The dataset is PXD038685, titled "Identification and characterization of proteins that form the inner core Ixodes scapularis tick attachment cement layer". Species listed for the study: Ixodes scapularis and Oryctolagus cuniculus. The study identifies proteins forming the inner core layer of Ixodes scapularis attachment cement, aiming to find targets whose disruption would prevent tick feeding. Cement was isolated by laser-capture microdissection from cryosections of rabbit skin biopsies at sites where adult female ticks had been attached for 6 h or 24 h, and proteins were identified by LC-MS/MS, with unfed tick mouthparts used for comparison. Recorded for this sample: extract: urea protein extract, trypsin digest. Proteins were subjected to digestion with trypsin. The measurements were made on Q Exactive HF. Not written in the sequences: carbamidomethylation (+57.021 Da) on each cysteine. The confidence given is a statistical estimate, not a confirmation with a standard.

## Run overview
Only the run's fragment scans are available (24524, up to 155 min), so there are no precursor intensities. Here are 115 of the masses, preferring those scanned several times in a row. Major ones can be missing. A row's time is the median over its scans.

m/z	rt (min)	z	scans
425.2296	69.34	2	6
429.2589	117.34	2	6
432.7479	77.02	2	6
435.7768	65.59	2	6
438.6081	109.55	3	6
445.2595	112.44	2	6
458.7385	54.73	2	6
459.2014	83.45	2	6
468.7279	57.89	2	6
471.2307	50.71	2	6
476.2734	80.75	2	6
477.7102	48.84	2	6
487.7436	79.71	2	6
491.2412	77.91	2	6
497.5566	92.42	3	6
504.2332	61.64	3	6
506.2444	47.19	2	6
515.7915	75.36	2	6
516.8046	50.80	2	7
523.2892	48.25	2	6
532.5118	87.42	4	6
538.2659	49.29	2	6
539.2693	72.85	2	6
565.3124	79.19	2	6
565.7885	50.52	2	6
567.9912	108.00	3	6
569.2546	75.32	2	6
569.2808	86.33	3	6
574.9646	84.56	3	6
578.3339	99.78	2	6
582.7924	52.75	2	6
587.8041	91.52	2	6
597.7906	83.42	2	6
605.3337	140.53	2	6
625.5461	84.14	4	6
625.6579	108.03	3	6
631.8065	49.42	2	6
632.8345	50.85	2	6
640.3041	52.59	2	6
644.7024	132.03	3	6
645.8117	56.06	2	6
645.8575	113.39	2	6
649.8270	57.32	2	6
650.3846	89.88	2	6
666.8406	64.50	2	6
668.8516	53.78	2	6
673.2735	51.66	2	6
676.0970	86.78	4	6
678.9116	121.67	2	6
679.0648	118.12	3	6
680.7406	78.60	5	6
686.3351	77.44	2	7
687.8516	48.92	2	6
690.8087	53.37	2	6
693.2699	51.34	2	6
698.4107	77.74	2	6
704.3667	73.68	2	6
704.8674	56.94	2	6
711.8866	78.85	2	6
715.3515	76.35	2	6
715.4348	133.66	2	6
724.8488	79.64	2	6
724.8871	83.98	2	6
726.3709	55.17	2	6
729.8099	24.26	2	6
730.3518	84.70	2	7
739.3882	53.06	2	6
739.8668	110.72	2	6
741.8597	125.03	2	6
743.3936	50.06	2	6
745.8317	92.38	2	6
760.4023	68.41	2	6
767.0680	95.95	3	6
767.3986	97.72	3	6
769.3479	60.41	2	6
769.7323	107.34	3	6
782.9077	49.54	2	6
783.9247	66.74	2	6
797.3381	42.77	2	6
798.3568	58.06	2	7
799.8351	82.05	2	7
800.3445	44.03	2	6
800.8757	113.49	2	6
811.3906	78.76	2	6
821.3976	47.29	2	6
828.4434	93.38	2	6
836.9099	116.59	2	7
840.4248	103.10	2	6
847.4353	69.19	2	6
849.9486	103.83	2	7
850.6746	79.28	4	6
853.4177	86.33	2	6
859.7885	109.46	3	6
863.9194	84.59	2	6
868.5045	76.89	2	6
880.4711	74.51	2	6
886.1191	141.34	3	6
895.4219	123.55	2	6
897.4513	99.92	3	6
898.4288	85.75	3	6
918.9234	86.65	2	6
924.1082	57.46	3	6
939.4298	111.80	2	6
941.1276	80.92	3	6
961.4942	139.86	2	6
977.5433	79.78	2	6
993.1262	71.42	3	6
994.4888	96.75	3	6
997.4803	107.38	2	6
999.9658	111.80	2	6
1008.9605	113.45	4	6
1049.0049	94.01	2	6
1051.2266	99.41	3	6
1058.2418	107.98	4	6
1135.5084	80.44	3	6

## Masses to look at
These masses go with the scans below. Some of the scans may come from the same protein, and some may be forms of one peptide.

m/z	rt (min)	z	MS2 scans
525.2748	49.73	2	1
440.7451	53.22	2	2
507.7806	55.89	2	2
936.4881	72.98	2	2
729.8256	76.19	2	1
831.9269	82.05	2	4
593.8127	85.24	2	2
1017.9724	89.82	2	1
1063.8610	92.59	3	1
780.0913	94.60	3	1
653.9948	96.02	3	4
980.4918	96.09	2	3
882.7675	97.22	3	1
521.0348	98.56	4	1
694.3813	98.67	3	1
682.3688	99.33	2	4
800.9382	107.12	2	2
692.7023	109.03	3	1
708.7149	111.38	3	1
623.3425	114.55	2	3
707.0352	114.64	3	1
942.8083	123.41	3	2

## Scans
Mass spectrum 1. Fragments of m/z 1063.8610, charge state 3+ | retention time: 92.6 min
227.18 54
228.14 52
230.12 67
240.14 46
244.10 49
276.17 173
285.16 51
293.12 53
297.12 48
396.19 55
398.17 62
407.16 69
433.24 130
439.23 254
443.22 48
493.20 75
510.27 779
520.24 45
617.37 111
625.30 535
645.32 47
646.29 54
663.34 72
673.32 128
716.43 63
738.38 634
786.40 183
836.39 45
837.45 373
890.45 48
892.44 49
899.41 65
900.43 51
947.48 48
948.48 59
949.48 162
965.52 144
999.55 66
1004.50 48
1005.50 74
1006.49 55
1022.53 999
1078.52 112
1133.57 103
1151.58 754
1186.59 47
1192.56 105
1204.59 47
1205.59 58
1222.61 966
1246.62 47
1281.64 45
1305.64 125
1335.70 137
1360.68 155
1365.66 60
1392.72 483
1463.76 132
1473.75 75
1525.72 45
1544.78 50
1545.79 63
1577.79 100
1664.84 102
Peptide: GETQKELYENLGYSNAGLAEGQVLDAYTR
Confidence: 0.99
Source protein: Blood meal-induced serine protease inhibitor (A0A068EU07)
Fragment ions: 1022.53 -> y9; 1222.61 -> y11; 510.27 -> y4; 1151.58 -> y10; 738.38 -> y6; 625.30 -> y5; 1392.72 -> y13; 837.45 -> y7; 439.23 -> y3; 786.40 -> b7; 276.17 -> y2; 949.48 -> b8; 965.52 -> y8; 1335.70 -> y12; 1463.76 -> y14; 673.32 -> b6; 1305.64 -> b11; 1078.52 -> b9; 1192.56 -> b10; 1133.57 -> y10-18; 1664.84 -> y16; 1577.79 -> y15; 1005.50 -> y9-17; 407.16 -> internal YEN; 230.12 -> internal TQ; 398.17 -> b4-18; 948.48 -> y8-17; 1205.59 -> y11-17; 293.12 -> internal YE; 228.14 -> internal NL; 285.16 -> internal NLG; 244.10 -> internal EN; 645.32 -> a6; 1525.72 -> b13; 520.24 -> internal LYEN

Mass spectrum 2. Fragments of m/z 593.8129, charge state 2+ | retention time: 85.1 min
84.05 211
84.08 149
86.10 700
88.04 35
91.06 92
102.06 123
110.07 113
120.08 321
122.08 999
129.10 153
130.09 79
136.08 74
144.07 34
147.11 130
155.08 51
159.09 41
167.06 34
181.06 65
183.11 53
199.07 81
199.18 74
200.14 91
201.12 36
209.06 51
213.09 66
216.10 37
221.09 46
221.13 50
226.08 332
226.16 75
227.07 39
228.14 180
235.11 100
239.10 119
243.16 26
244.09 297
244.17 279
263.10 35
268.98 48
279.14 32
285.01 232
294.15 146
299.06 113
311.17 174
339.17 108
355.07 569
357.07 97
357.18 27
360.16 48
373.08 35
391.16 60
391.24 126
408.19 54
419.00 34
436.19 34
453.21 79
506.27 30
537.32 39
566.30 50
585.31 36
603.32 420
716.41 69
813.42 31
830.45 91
Peptide: ESVHLETFPK
Confidence: 0.80
Other contenders: anything else [0.20]
Source protein: Paired amphipathic helix protein Sin3a (SIN3A, A0A5F9CKX7, Oryctolagus cuniculus), if the peptide is right
Fragment ions: 86.10 -> immonium L/I; 603.32 -> y5-18; 120.08 -> immonium F; 244.17 -> y2; 84.05 -> immonium E-18; 129.10 -> y1-18; 84.08 -> immonium K-17; 147.11 -> y1; 391.24 -> y3; 102.06 -> a1; 110.07 -> immonium H; 339.17 -> b6-18^2; 199.07 -> b2-18; 130.09 -> y1-17; 453.21 -> b4; 226.16 -> y2-18; 716.41 -> y6-18; 566.30 -> b5

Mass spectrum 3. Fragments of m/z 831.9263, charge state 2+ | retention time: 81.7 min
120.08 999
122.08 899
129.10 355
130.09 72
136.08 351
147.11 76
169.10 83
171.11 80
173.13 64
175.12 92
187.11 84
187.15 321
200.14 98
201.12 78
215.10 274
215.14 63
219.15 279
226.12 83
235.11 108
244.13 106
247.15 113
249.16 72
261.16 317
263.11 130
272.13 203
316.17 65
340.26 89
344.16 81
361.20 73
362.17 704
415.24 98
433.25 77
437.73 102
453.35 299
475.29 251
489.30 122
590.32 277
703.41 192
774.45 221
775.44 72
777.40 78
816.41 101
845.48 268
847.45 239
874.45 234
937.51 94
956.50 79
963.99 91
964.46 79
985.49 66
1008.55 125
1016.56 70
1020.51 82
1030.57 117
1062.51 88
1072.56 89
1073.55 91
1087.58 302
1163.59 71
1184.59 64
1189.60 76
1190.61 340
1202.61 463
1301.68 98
Peptide: VDFVDGGQAAIDTINK
Confidence: 0.99
Source protein: Blood meal-induced serine protease inhibitor (A0A068EU07)
Fragment ions: 120.08 -> immonium F; 362.17 -> b3; 1202.61 -> y12; 129.10 -> y1-18; 187.15 -> internal TI-28; 261.16 -> y2; 1087.58 -> y11; 219.15 -> internal FV-28; 590.32 -> y5; 215.10 -> b2; 845.48 -> y8; 475.29 -> y4; 774.45 -> y7; 272.13 -> internal VDG; 703.41 -> y6; 263.11 -> internal DF; 1030.57 -> y10; 247.15 -> internal FV; 235.11 -> internal DF-28; 244.13 -> y2-17; 1301.68 -> y13; 187.11 -> a2; 344.16 -> b3-18; 147.11 -> y1; 130.09 -> y1-17; 1184.59 -> y12-18; 215.14 -> internal TI

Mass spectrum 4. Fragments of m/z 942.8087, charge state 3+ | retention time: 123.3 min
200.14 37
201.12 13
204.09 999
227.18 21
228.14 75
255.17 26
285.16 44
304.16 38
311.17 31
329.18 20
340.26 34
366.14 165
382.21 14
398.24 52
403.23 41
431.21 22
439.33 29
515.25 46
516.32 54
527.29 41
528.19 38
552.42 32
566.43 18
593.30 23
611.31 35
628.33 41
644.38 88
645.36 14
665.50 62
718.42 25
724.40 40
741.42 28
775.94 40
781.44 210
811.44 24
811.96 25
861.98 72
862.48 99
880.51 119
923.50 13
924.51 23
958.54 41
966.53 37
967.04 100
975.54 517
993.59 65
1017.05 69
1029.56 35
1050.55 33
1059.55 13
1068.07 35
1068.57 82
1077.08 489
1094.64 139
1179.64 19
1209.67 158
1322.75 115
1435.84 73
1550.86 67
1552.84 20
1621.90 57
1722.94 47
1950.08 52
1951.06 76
Peptide: NLTADLLDTLVHQLVER with an N-glycan of about 876 Da, composition not settled
Confidence: 0.90
Source protein: a variant or close relative of Blood meal-induced serine protease inhibitor (A0A068EU07)
Fragment ions: 204.09 -> oxonium HexNAc; 975.54 -> Y0^2; 1077.08 -> Y1^2; 781.44 -> y6; 366.14 -> oxonium HexHexNAc; 1209.67 -> y10; 1094.64 -> y9; 880.51 -> y7; 1322.75 -> y11; 862.48 -> y15^2+i; 644.38 -> y5; 228.14 -> b2; 1435.84 -> y12; 861.98 -> y15^2; 1550.86 -> y13; 993.59 -> y8; 1621.90 -> y14; 516.32 -> y4; 1950.08 -> Y0; 1722.94 -> y15; 515.25 -> b5; 403.23 -> y3; 628.33 -> b6; 775.94 -> y13^2; 724.40 -> b7-17; 304.16 -> y2; 528.19 -> oxonium Hex2HexNAc; 200.14 -> a2; 611.31 -> b6-17; 311.17 -> b3-18; 741.42 -> b7; 718.42 -> y12^2; 227.18 -> internal LL; 329.18 -> b3; 382.21 -> b4-18

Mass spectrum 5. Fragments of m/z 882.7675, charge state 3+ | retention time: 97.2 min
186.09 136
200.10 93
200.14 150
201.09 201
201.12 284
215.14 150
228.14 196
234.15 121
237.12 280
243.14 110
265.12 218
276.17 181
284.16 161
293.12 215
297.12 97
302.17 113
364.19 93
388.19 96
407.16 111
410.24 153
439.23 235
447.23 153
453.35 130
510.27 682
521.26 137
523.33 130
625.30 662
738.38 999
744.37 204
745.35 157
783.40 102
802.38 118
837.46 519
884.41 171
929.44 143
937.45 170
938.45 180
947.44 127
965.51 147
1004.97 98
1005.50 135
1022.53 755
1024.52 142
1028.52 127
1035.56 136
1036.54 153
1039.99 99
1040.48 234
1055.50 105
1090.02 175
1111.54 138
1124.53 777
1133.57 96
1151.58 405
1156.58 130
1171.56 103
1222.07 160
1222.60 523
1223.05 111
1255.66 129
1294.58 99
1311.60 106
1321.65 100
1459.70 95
Against scan 1, this peptide measures about 543.28 Da lighter. Shared peaks include that scan's y4, y5, y6, y7, y8, y9, y10 and y11.
Peptide: ELYENLGYSNAGLAEGQVLDAYTR
Confidence: 0.99
Source protein: Blood meal-induced serine protease inhibitor (A0A068EU07)
Fragment ions: 738.38 -> y6; 1022.53 -> y9; 510.27 -> y4; 625.30 -> y5; 1222.60 -> y11; 837.46 -> y7; 1151.58 -> y10; 237.12 -> internal YT-28; 439.23 -> y3; 265.12 -> internal YT; 293.12 -> internal YE; 744.37 -> b6-18; 201.09 -> internal AE; 228.14 -> internal NL; 276.17 -> y2; 745.35 -> b6-17; 200.14 -> internal NL-28; 215.14 -> a2; 965.51 -> y8; 186.09 -> internal NA; 1005.50 -> y9-17; 802.38 -> b7-17; 407.16 -> internal YEN; 243.14 -> b2; 1311.60 -> b12; 1294.58 -> b12-17; 388.19 -> b3-18; 1133.57 -> y10-18
Probably co-isolated: TVTYVADETGFHADVVTSEVGTESK/3 at m/z 881.42, with 201.12 -> b2; 234.15 -> y2; 302.17 -> b3; 521.26 -> y5; 937.45 -> y9; 1321.65 -> y13

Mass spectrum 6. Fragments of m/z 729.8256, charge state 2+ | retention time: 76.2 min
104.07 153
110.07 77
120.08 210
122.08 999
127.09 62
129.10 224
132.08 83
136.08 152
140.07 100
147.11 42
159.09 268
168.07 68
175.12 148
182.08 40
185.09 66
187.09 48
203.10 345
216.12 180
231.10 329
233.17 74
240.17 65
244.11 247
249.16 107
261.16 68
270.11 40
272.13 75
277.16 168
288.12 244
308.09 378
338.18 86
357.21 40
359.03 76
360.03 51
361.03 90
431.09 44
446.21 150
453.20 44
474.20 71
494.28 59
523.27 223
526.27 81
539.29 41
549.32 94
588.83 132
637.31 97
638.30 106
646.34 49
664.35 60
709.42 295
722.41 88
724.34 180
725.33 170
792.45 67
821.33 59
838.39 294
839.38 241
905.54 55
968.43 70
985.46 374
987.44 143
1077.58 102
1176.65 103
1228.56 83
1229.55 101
Peptide: TEGWFNSNGQYR
Confidence: 0.99
Source protein: Secreted protein, putative (8038114, B7Q9Z8)
Fragment ions: 985.46 -> y8; 203.10 -> a2; 231.10 -> b2; 838.39 -> y7; 159.09 -> immonium W; 288.12 -> b3; 523.27 -> y4; 120.08 -> immonium F; 724.34 -> y6; 136.08 -> immonium Y; 446.21 -> a4; 175.12 -> y1; 637.31 -> y5; 338.18 -> y2; 1228.56 -> y10; 474.20 -> b4; 968.43 -> y8-17; 270.11 -> b3-18

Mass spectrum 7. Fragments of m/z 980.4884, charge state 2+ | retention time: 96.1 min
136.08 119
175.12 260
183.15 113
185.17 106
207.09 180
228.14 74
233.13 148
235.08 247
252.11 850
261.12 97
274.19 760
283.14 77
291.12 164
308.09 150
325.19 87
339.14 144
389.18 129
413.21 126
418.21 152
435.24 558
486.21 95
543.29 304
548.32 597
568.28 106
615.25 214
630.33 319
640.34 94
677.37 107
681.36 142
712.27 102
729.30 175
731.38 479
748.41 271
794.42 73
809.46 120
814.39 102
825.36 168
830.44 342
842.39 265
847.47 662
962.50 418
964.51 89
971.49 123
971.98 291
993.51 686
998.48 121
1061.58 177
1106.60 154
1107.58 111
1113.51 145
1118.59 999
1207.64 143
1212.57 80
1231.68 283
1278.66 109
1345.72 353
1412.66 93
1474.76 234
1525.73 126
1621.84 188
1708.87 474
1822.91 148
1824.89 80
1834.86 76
Peptide: HNSFENLGVDVAELPYR
Confidence: 0.99
Source protein: a variant or close relative of Blood meal-induced serine protease inhibitor (A0A068EU07)
Fragment ions: 1118.59 -> y10; 252.11 -> b2; 847.47 -> y7; 548.32 -> y4; 435.24 -> y3; 731.38 -> y6-17; 1708.87 -> y15; 962.50 -> y8; 1345.72 -> y12; 830.44 -> y7-17; 971.98 -> prec-17^2; 1231.68 -> y11; 748.41 -> y6; 842.39 -> b7; 175.12 -> y1; 235.08 -> b2-17; 1474.76 -> y13; 615.25 -> b5; 1621.84 -> y14; 1061.58 -> y9; 729.30 -> b6; 825.36 -> b7-17; 418.21 -> y3-17; 233.13 -> internal PY-28; 1822.91 -> y16; 1113.51 -> b10; 339.14 -> b3; 1525.73 -> b14; 971.49 -> prec-18^2; 998.48 -> b9; 136.08 -> immonium Y; 677.37 -> y5; 712.27 -> b6-17; 814.39 -> a7; 261.12 -> internal PY; 486.21 -> b4; 1412.66 -> b13; 1212.57 -> b11; 228.14 -> internal NL
Probably co-isolated: VLPINNELKPVTDVQATIYVTSPGDVR/3 at m/z 980.21, with 274.19 -> y2; 543.29 -> y5; 630.33 -> y6; 993.51 -> y9; 1207.64 -> y11

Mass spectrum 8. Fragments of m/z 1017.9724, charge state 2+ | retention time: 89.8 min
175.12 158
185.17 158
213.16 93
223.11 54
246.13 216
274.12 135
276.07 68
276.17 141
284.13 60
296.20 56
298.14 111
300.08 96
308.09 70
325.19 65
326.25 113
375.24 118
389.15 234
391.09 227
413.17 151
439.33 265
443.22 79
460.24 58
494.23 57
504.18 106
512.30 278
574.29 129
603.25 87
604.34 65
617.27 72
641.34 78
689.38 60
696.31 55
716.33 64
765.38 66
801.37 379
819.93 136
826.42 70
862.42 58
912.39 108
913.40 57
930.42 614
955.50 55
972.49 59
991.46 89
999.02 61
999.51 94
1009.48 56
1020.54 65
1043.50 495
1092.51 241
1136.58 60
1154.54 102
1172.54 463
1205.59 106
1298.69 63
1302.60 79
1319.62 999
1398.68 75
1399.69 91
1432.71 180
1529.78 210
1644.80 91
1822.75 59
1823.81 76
Peptide: LVDDCIFEIECEHVTR
Confidence: 0.99
Source protein: Translationally-controlled tumor protein homolog (Tctp, Q4PLZ3)
Fragment ions: 1319.62 -> y10; 930.42 -> y7; 1043.50 -> y8; 1172.54 -> y9; 801.37 -> y6; 512.30 -> y4; 389.15 -> internal DCI; 391.09 -> internal DDC; 246.13 -> internal CI-28; 1432.71 -> y11; 185.17 -> a2; 175.12 -> y1; 276.17 -> y2; 274.12 -> internal CI; 375.24 -> y3; 504.18 -> internal DDCI; 1154.54 -> y9-18; 213.16 -> b2; 603.25 -> b5; 443.22 -> b4; 1302.60 -> y10-17; 641.34 -> y5; 276.07 -> internal DC; 716.33 -> b6

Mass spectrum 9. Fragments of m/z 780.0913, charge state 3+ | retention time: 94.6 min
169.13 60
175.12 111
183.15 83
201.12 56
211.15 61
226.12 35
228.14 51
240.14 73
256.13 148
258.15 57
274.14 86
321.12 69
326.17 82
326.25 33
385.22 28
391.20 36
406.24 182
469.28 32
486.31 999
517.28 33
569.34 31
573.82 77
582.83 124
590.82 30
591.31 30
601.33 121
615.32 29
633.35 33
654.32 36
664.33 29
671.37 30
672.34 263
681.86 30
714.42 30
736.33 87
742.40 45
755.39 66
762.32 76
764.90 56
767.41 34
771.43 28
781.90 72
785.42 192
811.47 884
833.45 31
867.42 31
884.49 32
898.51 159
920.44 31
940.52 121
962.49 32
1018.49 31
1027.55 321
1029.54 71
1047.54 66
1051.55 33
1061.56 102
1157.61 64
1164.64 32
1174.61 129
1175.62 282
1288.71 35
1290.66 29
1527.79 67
Peptide: EKTHNKIEALFSEPLDPLTR
Confidence: 0.99
Source protein: Blood meal-induced serine protease inhibitor (A0A068EU07)
Fragment ions: 486.31 -> y4; 811.47 -> y7; 1027.55 -> y9; 406.24 -> y7^2; 1174.61 -> y10; 582.83 -> b10^2; 601.33 -> y5; 940.52 -> y8; 175.12 -> y1; 183.15 -> internal PL-28; 326.17 -> internal PLD; 573.82 -> b10-18^2; 240.14 -> b2-18; 1527.79 -> b13; 755.39 -> b13-18^2; 1157.61 -> y10-17; 211.15 -> internal PL; 258.15 -> b2; 1051.55 -> b9; 517.28 -> b9-18^2; 469.28 -> y4-17; 1164.64 -> b10; 714.42 -> y6

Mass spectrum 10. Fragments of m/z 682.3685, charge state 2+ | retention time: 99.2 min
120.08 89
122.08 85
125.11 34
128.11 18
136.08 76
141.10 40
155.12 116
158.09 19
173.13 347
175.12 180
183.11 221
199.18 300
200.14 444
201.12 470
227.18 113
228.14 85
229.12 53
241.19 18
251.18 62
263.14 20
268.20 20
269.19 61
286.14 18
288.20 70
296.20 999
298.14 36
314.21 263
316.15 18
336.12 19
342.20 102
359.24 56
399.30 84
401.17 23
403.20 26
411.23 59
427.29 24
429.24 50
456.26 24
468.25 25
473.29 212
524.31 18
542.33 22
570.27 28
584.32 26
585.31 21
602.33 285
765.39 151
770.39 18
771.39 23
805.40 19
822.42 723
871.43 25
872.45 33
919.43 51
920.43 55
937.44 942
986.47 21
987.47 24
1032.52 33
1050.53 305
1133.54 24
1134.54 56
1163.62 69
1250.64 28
Peptide: LSLLDGYENALR
Confidence: 0.99
Source protein: Blood meal-induced serine protease inhibitor (A0A068EU07)
Fragment ions: 296.20 -> b3-18; 937.44 -> y8; 822.42 -> y7; 201.12 -> b2; 173.13 -> a2; 1050.53 -> y9; 199.18 -> internal LL-28; 602.33 -> y5; 314.21 -> b3; 183.11 -> b2-18; 473.29 -> y4; 175.12 -> y1; 765.39 -> y6; 227.18 -> internal LL; 342.20 -> internal LLD; 399.30 -> a4; 136.08 -> immonium Y; 288.20 -> y2; 1163.62 -> y10; 359.24 -> y3; 229.12 -> internal LD; 919.43 -> y8-18; 429.24 -> internal SLLD; 1032.52 -> y9-18; 1250.64 -> y11; 403.20 -> y7-17^2; 584.32 -> y5-18; 456.26 -> y4-17; 427.29 -> b4; 542.33 -> b5; 158.09 -> y1-17; 336.12 -> internal DGY; 286.14 -> internal LDG; 524.31 -> b5-18

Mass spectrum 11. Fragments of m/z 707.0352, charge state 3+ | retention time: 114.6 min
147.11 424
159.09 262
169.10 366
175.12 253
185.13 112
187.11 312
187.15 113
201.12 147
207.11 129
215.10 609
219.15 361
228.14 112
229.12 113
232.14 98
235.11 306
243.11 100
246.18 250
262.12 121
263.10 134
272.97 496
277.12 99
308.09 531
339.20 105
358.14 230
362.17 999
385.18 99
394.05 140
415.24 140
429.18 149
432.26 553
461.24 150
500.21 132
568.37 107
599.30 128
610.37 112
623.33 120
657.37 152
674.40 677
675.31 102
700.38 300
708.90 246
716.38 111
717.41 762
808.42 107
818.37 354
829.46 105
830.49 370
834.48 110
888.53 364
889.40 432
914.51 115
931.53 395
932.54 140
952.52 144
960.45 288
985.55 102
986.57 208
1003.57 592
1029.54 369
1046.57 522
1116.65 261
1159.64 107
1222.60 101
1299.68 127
Relative to scan 3, the neutral mass is about 456.25 Da heavier. Recurring here: scan 3's b2, b3 and y1. Moved by the same mass: scan 3's y2 to 717.41 (y5 here), y4 to 931.53 (y7 here), y5 to 1046.57 (y8 here), y6 to 1159.64 (y9 here).
Peptide: VDFVDGGQAAIDTINK[+43.0058]WVK
Confidence: 0.90
Source protein: Blood meal-induced serine protease inhibitor (A0A068EU07)
Fragment ions: 362.17 -> b3; 717.41 -> y5; 215.10 -> b2; 432.26 -> y3; 1046.57 -> y8; 889.40 -> b9; 147.11 -> y1; 931.53 -> y7; 830.49 -> y6; 1029.54 -> y8-17; 818.37 -> b8; 187.11 -> a2; 235.11 -> internal DF-28; 700.38 -> y5-17; 960.45 -> b10; 159.09 -> immonium W; 246.18 -> y2; 358.14 -> internal DGGQ; 461.24 -> b4; 201.12 -> internal ID-28; 415.24 -> y3-17; 263.10 -> internal DF; 914.51 -> y7-17; 229.12 -> internal ID; 228.14 -> internal IN; 185.13 -> internal AI; 1159.64 -> y9; 243.11 -> internal GGQ

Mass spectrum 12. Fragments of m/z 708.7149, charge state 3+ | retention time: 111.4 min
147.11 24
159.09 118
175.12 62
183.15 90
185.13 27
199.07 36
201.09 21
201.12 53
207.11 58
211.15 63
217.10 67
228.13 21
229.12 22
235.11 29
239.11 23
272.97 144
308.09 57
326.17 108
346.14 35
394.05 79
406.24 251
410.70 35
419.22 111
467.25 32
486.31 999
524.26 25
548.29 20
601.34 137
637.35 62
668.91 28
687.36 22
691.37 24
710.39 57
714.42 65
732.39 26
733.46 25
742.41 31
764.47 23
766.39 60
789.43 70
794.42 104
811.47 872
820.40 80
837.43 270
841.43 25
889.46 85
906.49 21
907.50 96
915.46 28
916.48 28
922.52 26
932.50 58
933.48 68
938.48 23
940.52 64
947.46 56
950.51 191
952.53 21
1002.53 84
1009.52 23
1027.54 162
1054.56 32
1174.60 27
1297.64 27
Against scan 9, the neutral mass is about 214.13 Da lighter. Shared peaks include that scan's y4, y5, y6, y7, y7^2, y8, y9 and y10. Moved by the same mass: scan 9's b9 to 837.43 (b7 here), b10 to 950.51 (b8 here).
Peptide: THNK[+43.0058]IEALFSEPLDPLTR
Confidence: 0.90
Source protein: Blood meal-induced serine protease inhibitor (A0A068EU07)
Fragment ions: 486.31 -> y4; 811.47 -> y7; 837.43 -> b7; 406.24 -> y7^2; 950.51 -> b8; 1027.54 -> y9; 601.34 -> y5; 419.22 -> b7^2; 326.17 -> internal PLD; 183.15 -> internal PL-28; 820.40 -> b7-17; 933.48 -> b8-17; 217.10 -> internal FS-18; 714.42 -> y6; 940.52 -> y8; 211.15 -> internal PL; 637.35 -> b5; 175.12 -> y1; 766.39 -> b6; 932.50 -> b8-18; 207.11 -> internal FS-28; 201.12 -> internal LD-28; 410.70 -> b7-17^2; 467.25 -> b8-17^2; 235.11 -> internal FS; 916.48 -> b16-17^2; 185.13 -> internal AL; 1174.60 -> y10; 922.52 -> a8; 524.26 -> b4; 239.11 -> b2; 229.12 -> internal LD; 201.09 -> internal EA

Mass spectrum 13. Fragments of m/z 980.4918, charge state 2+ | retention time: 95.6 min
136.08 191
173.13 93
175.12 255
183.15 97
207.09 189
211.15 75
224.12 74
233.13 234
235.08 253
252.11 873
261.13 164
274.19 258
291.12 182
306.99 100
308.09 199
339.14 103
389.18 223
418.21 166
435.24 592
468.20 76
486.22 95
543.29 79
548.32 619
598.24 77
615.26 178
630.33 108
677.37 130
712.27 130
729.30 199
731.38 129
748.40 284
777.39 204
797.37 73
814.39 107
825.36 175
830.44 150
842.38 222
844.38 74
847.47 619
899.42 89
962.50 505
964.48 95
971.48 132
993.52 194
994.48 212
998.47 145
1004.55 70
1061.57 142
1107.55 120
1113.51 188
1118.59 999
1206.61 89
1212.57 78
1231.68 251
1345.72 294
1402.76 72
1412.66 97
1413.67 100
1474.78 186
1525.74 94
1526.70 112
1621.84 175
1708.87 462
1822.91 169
Same precursor as scan 7 and at about the same time. Recurring here: that scan's y9, y10, y11, y12, y13, y14, y15 and y16.
Peptide: HNSFENLGVDVAELPYR
Confidence: 0.99
Source protein: a variant or close relative of Blood meal-induced serine protease inhibitor (A0A068EU07)
Fragment ions: 1118.59 -> y10; 252.11 -> b2; 548.32 -> y4; 847.47 -> y7; 435.24 -> y3; 962.50 -> y8; 1708.87 -> y15; 1345.72 -> y12; 748.40 -> y6; 175.12 -> y1; 235.08 -> b2-17; 1231.68 -> y11; 233.13 -> internal PY-28; 842.38 -> b7; 729.30 -> b6; 136.08 -> immonium Y; 1474.78 -> y13; 615.26 -> b5; 825.36 -> b7-17; 1621.84 -> y14; 1822.91 -> y16; 418.21 -> y3-17; 261.13 -> internal PY; 830.44 -> y7-17; 998.47 -> b9; 1061.57 -> y9; 971.48 -> prec-18^2; 712.27 -> b6-17; 677.37 -> y5; 731.38 -> y6-17; 814.39 -> a7; 339.14 -> b3; 1412.66 -> b13; 183.15 -> internal LP-28; 1525.74 -> b14; 1212.57 -> b11; 468.20 -> b4-18; 211.15 -> internal LP; 224.12 -> a2

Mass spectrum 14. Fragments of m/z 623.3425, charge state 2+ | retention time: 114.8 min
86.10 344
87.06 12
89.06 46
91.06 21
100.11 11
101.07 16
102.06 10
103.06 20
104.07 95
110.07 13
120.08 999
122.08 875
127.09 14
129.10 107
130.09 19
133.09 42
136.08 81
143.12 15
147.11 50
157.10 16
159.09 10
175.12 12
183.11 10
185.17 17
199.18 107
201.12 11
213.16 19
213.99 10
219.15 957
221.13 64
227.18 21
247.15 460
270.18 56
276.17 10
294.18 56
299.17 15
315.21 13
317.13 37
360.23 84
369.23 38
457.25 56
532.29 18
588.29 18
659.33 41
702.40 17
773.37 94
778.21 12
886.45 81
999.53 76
Peptide: FVLLNAMYFK
Confidence: 0.99
Source protein: Blood meal-induced serine protease inhibitor (A0A068EU07)
Fragment ions: 120.08 -> immonium F; 219.15 -> a2; 247.15 -> b2; 86.10 -> immonium L/I; 199.18 -> internal LL-28; 129.10 -> y1-18; 773.37 -> y6; 360.23 -> b3; 886.45 -> y7; 136.08 -> immonium Y; 999.53 -> y8; 294.18 -> y2; 457.25 -> y3; 147.11 -> y1; 659.33 -> y5; 317.13 -> internal NAM; 227.18 -> internal LL; 130.09 -> y1-17; 213.16 -> internal VL; 588.29 -> y4; 185.17 -> internal VL-28; 299.17 -> internal LNA; 87.06 -> immonium N; 276.17 -> y2-18

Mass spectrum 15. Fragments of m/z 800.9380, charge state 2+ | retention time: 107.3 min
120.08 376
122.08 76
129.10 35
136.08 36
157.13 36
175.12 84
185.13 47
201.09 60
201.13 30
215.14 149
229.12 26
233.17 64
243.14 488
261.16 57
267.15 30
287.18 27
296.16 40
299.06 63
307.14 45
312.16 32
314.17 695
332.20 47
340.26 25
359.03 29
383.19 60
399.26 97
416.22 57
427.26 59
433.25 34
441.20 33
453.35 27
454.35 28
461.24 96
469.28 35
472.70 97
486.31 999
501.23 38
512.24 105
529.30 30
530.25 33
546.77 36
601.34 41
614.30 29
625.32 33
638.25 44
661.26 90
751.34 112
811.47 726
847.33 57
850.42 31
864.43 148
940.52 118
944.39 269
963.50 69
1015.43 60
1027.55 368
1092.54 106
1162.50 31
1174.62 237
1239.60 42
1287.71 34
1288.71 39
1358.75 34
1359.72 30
Compared with scan 9, this peptide measures about 737.39 Da lighter. Recurring here: that scan's y1, y4, y5, y7, y8, y9 and y10. Moved by the same mass: that scan's b10 to 427.26 (b4 here).
Peptide: IEALFSEPLDPLTR
Confidence: 0.99
Source protein: Blood meal-induced serine protease inhibitor (A0A068EU07)
Fragment ions: 486.31 -> y4; 811.47 -> y7; 314.17 -> b3; 243.14 -> b2; 120.08 -> immonium F; 1027.55 -> y9; 1174.62 -> y10; 215.14 -> a2; 940.52 -> y8; 399.26 -> a4; 461.24 -> internal EALF; 175.12 -> y1; 233.17 -> internal LF-28; 201.09 -> internal EA; 427.26 -> b4; 261.16 -> internal LF; 332.20 -> internal ALF; 185.13 -> internal AL; 601.34 -> y5; 296.16 -> b3-18; 1288.71 -> y11+i; 157.13 -> internal AL-28; 469.28 -> y4-17; 1358.75 -> y12; 1287.71 -> y11; 201.13 -> internal LD-28; 229.12 -> internal LD

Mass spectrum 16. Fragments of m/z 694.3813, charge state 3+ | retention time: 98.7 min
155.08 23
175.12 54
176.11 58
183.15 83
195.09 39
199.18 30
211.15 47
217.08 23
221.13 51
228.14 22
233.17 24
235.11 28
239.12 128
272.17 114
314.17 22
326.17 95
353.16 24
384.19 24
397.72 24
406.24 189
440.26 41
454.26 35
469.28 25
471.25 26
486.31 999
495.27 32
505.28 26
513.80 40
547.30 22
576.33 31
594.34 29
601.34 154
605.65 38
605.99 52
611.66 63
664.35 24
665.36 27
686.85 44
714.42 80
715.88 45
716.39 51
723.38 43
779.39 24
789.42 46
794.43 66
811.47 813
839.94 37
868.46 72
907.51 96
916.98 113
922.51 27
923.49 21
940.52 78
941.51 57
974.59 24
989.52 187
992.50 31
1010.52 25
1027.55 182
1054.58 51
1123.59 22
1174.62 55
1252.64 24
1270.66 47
Compared with scan 12, this peptide measures about 43.00 Da lighter. Recurring here: scan 12's y4, y5, y6, y7, y7^2, y8, y9 and y10. Shifted by that mass, divided by the ion's charge: scan 12's b5 to 594.34, b6 to 723.38, b7 to 794.43, b7^2 to 397.72, b8 to 907.51.
Peptide: THNKIEALFSEPLDPLTR
Confidence: 0.90
Source protein: Blood meal-induced serine protease inhibitor (A0A068EU07)
Fragment ions: 486.31 -> y4; 811.47 -> y7; 406.24 -> y7^2; 1027.55 -> y9; 601.34 -> y5; 239.12 -> b2; 907.51 -> b8; 326.17 -> internal PLD; 183.15 -> internal PL-28; 714.42 -> y6; 940.52 -> y8; 794.43 -> b7; 1174.62 -> y10; 175.12 -> y1; 1054.58 -> b9; 211.15 -> internal PL; 1270.66 -> b11; 723.38 -> b6; 454.26 -> b8^2; 576.33 -> b5-18; 594.34 -> b5; 235.11 -> internal FS; 922.51 -> y8-18; 469.28 -> y4-17; 1010.52 -> y9-17; 397.72 -> b7^2; 1252.64 -> b11-18; 353.16 -> b3; 314.17 -> internal IEA; 1123.59 -> b10-18; 923.49 -> y8-17

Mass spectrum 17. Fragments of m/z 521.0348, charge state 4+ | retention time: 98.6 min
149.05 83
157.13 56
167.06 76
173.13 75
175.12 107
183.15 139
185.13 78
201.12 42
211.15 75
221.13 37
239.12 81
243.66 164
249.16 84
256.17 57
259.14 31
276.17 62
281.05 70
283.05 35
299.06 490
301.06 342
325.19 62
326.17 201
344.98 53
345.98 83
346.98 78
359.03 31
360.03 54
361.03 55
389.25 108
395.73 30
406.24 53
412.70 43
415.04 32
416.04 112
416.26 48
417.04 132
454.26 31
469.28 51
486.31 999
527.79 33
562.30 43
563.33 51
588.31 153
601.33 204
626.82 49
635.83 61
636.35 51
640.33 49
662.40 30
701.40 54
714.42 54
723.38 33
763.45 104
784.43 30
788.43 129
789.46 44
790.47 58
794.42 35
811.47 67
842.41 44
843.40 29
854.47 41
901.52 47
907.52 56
Same neutral mass as scan 16, in a different charge state and at about the same time. Recurring here: that scan's b7, b8^2, y1, y4, y5, y6, y7 and y7^2.
Peptide: THNKIEALFSEPLDPLTR
Confidence: 0.99
Source protein: Blood meal-induced serine protease inhibitor (A0A068EU07)
Fragment ions: 486.31 -> y4; 601.33 -> y5; 326.17 -> internal PLD; 243.66 -> y4^2; 389.25 -> y3; 175.12 -> y1; 239.12 -> b2; 811.47 -> y7; 276.17 -> y2; 635.83 -> b11^2; 714.42 -> y6; 406.24 -> y7^2; 636.35 -> b17^3; 469.28 -> y4-17; 626.82 -> b11-18^2; 794.42 -> b7; 723.38 -> b6; 527.79 -> b9^2; 259.14 -> y2-17; 454.26 -> b8^2

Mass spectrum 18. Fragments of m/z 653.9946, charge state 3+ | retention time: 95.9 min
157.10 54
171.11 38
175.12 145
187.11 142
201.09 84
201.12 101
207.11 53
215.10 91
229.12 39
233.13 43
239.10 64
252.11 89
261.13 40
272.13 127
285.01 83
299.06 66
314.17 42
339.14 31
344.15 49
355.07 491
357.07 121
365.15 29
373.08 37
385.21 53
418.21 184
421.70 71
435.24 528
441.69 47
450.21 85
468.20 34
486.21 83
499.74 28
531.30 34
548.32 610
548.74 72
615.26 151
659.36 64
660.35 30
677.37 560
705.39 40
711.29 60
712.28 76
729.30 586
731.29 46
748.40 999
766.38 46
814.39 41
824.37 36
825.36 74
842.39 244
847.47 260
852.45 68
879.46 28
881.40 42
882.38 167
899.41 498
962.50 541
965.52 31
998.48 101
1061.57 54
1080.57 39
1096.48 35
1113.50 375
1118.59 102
Same neutral mass as scan 7, at another charge and at about the same time. The peaks in common include that scan's y3, y4, y5, y6, y7, y8, y9 and y10.
Peptide: HNSFENLGVDVAELPYR
Confidence: 0.99
Source protein: a variant or close relative of Blood meal-induced serine protease inhibitor (A0A068EU07)
Fragment ions: 748.40 -> y6; 548.32 -> y4; 729.30 -> b6; 677.37 -> y5; 962.50 -> y8; 435.24 -> y3; 899.41 -> b8; 1113.50 -> b10; 847.47 -> y7; 842.39 -> b7; 418.21 -> y3-17; 882.38 -> b8-17; 615.26 -> b5; 175.12 -> y1; 187.11 -> internal VD-28; 272.13 -> internal GVD; 1118.59 -> y10; 998.48 -> b9; 215.10 -> internal VD; 252.11 -> b2; 450.21 -> b8^2; 201.09 -> internal AE; 486.21 -> b4; 712.28 -> b6-17; 825.36 -> b7-17; 548.74 -> b10-17^2; 421.70 -> b7^2; 659.36 -> y5-18; 711.29 -> b6-18; 1061.57 -> y9; 157.10 -> internal GV; 385.21 -> internal LGVD; 441.69 -> b8-17^2; 233.13 -> internal PY-28; 314.17 -> internal VDV; 881.40 -> b8-18; 814.39 -> a7; 261.13 -> internal PY; 171.11 -> internal LG; 824.37 -> b7-18; 1096.48 -> b10-17; 531.30 -> y4-17; 468.20 -> b4-18; 339.14 -> b3; 365.15 -> b6^2; 499.74 -> b9^2

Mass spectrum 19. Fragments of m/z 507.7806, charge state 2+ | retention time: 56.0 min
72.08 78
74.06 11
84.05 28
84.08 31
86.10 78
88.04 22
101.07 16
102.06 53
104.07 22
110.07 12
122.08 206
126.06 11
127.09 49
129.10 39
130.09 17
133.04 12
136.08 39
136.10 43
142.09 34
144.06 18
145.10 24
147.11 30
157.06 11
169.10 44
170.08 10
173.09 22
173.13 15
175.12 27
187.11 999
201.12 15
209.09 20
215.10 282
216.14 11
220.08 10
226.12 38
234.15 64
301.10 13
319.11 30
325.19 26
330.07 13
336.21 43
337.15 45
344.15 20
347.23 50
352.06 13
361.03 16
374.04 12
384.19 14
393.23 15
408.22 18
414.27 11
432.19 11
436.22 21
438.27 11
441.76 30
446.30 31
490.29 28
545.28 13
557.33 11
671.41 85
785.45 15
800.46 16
Peptide: DVEPQVLSK
Confidence: 0.99
Source protein: Secreted protein, putative (8038114, B7Q9Z8)
Fragment ions: 187.11 -> a2; 215.10 -> b2; 671.41 -> y6; 72.08 -> immonium V; 86.10 -> immonium L/I; 234.15 -> y2; 102.06 -> immonium E; 347.23 -> y3; 336.21 -> y6^2; 129.10 -> y1-18; 226.12 -> internal PQ; 84.08 -> immonium K-17; 446.30 -> y4; 147.11 -> y1; 84.05 -> immonium E-18; 325.19 -> internal PQV; 88.04 -> a1; 344.15 -> b3; 130.09 -> y1-17; 800.46 -> y7; 101.07 -> immonium Q; 173.13 -> internal LS-28; 201.12 -> internal LS; 438.27 -> internal PQVL; 216.14 -> y2-18; 557.33 -> y5-17
Probably co-isolated: CSALLPPPGTKPTGK/3 at m/z 508.62, with 319.11 -> b3; 432.19 -> b4; 545.28 -> b5; 785.45 -> y8

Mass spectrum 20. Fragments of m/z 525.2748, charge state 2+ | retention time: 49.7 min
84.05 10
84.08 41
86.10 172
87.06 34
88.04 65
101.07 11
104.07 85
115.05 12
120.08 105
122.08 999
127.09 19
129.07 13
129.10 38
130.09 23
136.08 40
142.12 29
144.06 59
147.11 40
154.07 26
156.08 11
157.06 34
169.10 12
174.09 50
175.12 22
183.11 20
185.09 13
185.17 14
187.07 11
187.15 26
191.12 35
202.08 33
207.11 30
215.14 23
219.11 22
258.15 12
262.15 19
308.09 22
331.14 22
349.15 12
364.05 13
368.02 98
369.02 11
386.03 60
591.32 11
Peptide: NSFNAQLQK
Confidence: 0.90
Source protein: Blood meal-induced serine protease inhibitor (A0A068EU07)
Fragment ions: 86.10 -> immonium L/I; 120.08 -> immonium F; 174.09 -> a2; 84.08 -> immonium K-17; 147.11 -> y1; 129.10 -> y1-18; 87.06 -> a1; 202.08 -> b2; 130.09 -> y1-17; 331.14 -> b3-18; 349.15 -> b3; 258.15 -> y2-17; 101.07 -> immonium Q; 84.05 -> immonium Q-17

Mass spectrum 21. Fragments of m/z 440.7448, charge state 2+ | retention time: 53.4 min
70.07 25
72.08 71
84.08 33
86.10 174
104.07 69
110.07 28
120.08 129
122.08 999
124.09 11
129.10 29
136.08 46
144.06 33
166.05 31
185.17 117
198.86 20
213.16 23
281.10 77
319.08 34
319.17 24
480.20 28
Peptide: no peptide assigned

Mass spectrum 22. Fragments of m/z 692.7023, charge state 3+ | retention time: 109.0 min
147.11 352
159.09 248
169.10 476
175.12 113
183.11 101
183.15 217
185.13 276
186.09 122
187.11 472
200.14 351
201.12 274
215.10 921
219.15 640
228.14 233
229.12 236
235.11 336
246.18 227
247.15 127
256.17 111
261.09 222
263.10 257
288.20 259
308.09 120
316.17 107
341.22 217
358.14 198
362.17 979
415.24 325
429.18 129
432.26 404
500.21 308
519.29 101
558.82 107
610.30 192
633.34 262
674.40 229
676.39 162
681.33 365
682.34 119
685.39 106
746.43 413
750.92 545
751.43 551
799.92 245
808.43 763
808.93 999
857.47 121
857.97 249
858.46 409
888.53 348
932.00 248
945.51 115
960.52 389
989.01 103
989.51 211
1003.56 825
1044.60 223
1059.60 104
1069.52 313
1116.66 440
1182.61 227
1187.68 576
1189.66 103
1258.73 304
Relative to scan 11, the neutral mass is about 43.00 Da lighter. Recurring here: scan 11's b2, b3, y1, y2 and y3. Shifted by that mass: that scan's y5 to 674.40, y7 to 888.53, y8 to 1003.56, y9 to 1116.66.
Peptide: VDFVDGGQAAIDTINKWVK
Confidence: 0.99
Source protein: Blood meal-induced serine protease inhibitor (A0A068EU07)
Fragment ions: 808.93 -> y15^2+i; 362.17 -> b3; 215.10 -> b2; 1003.56 -> y8; 808.43 -> y15^2; 219.15 -> internal FV-28; 1187.68 -> y10; 751.43 -> y14^2+i; 750.92 -> y14^2; 187.11 -> a2; 1116.66 -> y9; 858.46 -> y16^2+i; 432.26 -> y3; 147.11 -> y1; 200.14 -> internal IN-28; 888.53 -> y7; 235.11 -> internal DF-28; 415.24 -> y3-17; 1258.73 -> y11; 185.13 -> internal AI; 201.12 -> internal ID-28; 263.10 -> internal DF; 857.97 -> y16^2; 159.09 -> immonium W; 799.92 -> y15-17^2; 229.12 -> internal ID; 228.14 -> internal IN; 674.40 -> y5; 246.18 -> y2; 989.51 -> y18^2+i; 358.14 -> internal DGGQ; 247.15 -> internal FV; 186.09 -> internal GQ; 256.17 -> internal AAI; 685.39 -> y12-17^2; 989.01 -> y18^2

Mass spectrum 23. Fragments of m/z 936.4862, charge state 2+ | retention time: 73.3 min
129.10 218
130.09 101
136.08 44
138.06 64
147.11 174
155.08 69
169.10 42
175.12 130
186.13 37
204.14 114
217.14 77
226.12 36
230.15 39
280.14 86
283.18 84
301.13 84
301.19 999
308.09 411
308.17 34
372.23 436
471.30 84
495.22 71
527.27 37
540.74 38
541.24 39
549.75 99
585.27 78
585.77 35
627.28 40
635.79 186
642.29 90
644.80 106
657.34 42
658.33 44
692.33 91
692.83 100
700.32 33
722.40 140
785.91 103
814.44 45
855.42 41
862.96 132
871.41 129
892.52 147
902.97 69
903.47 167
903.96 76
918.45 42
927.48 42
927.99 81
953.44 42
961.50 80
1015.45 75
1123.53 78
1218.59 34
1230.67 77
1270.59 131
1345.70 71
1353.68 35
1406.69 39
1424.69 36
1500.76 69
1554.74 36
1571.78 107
Peptide: unassigned

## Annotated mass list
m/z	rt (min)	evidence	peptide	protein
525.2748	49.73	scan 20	NSFNAQLQK	Blood meal-induced serine protease inhibitor (A0A068EU07)
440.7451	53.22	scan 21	unassigned	-
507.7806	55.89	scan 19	DVEPQVLSK	Secreted protein, putative (B7Q9Z8)
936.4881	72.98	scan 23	unassigned	-
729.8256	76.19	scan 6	TEGWFNSNGQYR	Secreted protein, putative (B7Q9Z8)
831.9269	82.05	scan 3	VDFVDGGQAAIDTINK	Blood meal-induced serine protease inhibitor (A0A068EU07)
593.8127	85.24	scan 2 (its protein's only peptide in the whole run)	ESVHLETFPK (uncertain)	SIN3A, if the peptide is right (rests on one peptide)
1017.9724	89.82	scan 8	LVDDCIFEIECEHVTR	Tctp
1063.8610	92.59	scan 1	GETQKELYENLGYSNAGLAEGQVLDAYTR	Blood meal-induced serine protease inhibitor (A0A068EU07)
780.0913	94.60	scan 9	EKTHNKIEALFSEPLDPLTR	Blood meal-induced serine protease inhibitor (A0A068EU07)
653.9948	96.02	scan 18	HNSFENLGVDVAELPYR	a variant or close relative of Blood meal-induced serine protease inhibitor (A0A068EU07)
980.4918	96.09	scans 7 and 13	HNSFENLGVDVAELPYR	a variant or close relative of Blood meal-induced serine protease inhibitor (A0A068EU07)
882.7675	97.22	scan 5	ELYENLGYSNAGLAEGQVLDAYTR	Blood meal-induced serine protease inhibitor (A0A068EU07)
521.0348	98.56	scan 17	THNKIEALFSEPLDPLTR	Blood meal-induced serine protease inhibitor (A0A068EU07)
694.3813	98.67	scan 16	THNKIEALFSEPLDPLTR	Blood meal-induced serine protease inhibitor (A0A068EU07)
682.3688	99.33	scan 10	LSLLDGYENALR	Blood meal-induced serine protease inhibitor (A0A068EU07)
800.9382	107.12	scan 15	IEALFSEPLDPLTR	Blood meal-induced serine protease inhibitor (A0A068EU07)
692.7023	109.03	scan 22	VDFVDGGQAAIDTINKWVK	Blood meal-induced serine protease inhibitor (A0A068EU07)
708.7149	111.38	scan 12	THNK[+43.0058]IEALFSEPLDPLTR	Blood meal-induced serine protease inhibitor (A0A068EU07)
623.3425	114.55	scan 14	FVLLNAMYFK	Blood meal-induced serine protease inhibitor (A0A068EU07)
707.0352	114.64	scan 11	VDFVDGGQAAIDTINK[+43.0058]WVK	Blood meal-induced serine protease inhibitor (A0A068EU07)
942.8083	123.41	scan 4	NLTADLLDTLVHQLVER with an N-glycan of about 876 Da, composition not settled	a variant or close relative of Blood meal-induced serine protease inhibitor (A0A068EU07)

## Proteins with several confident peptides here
- Scans 1, 3, 4, 5, 7, 9, 10, 11, 12, 13, 14, 15, 16, 17, 18, 20 and 22: 12 peptides of Blood meal-induced serine protease inhibitor (A0A068EU07) or of its close relatives.
- Scans 6 and 19: 2 peptides of Secreted protein, putative (8038114, B7Q9Z8). These scans cover residues 99-110 and 126-134 of its 187 residues.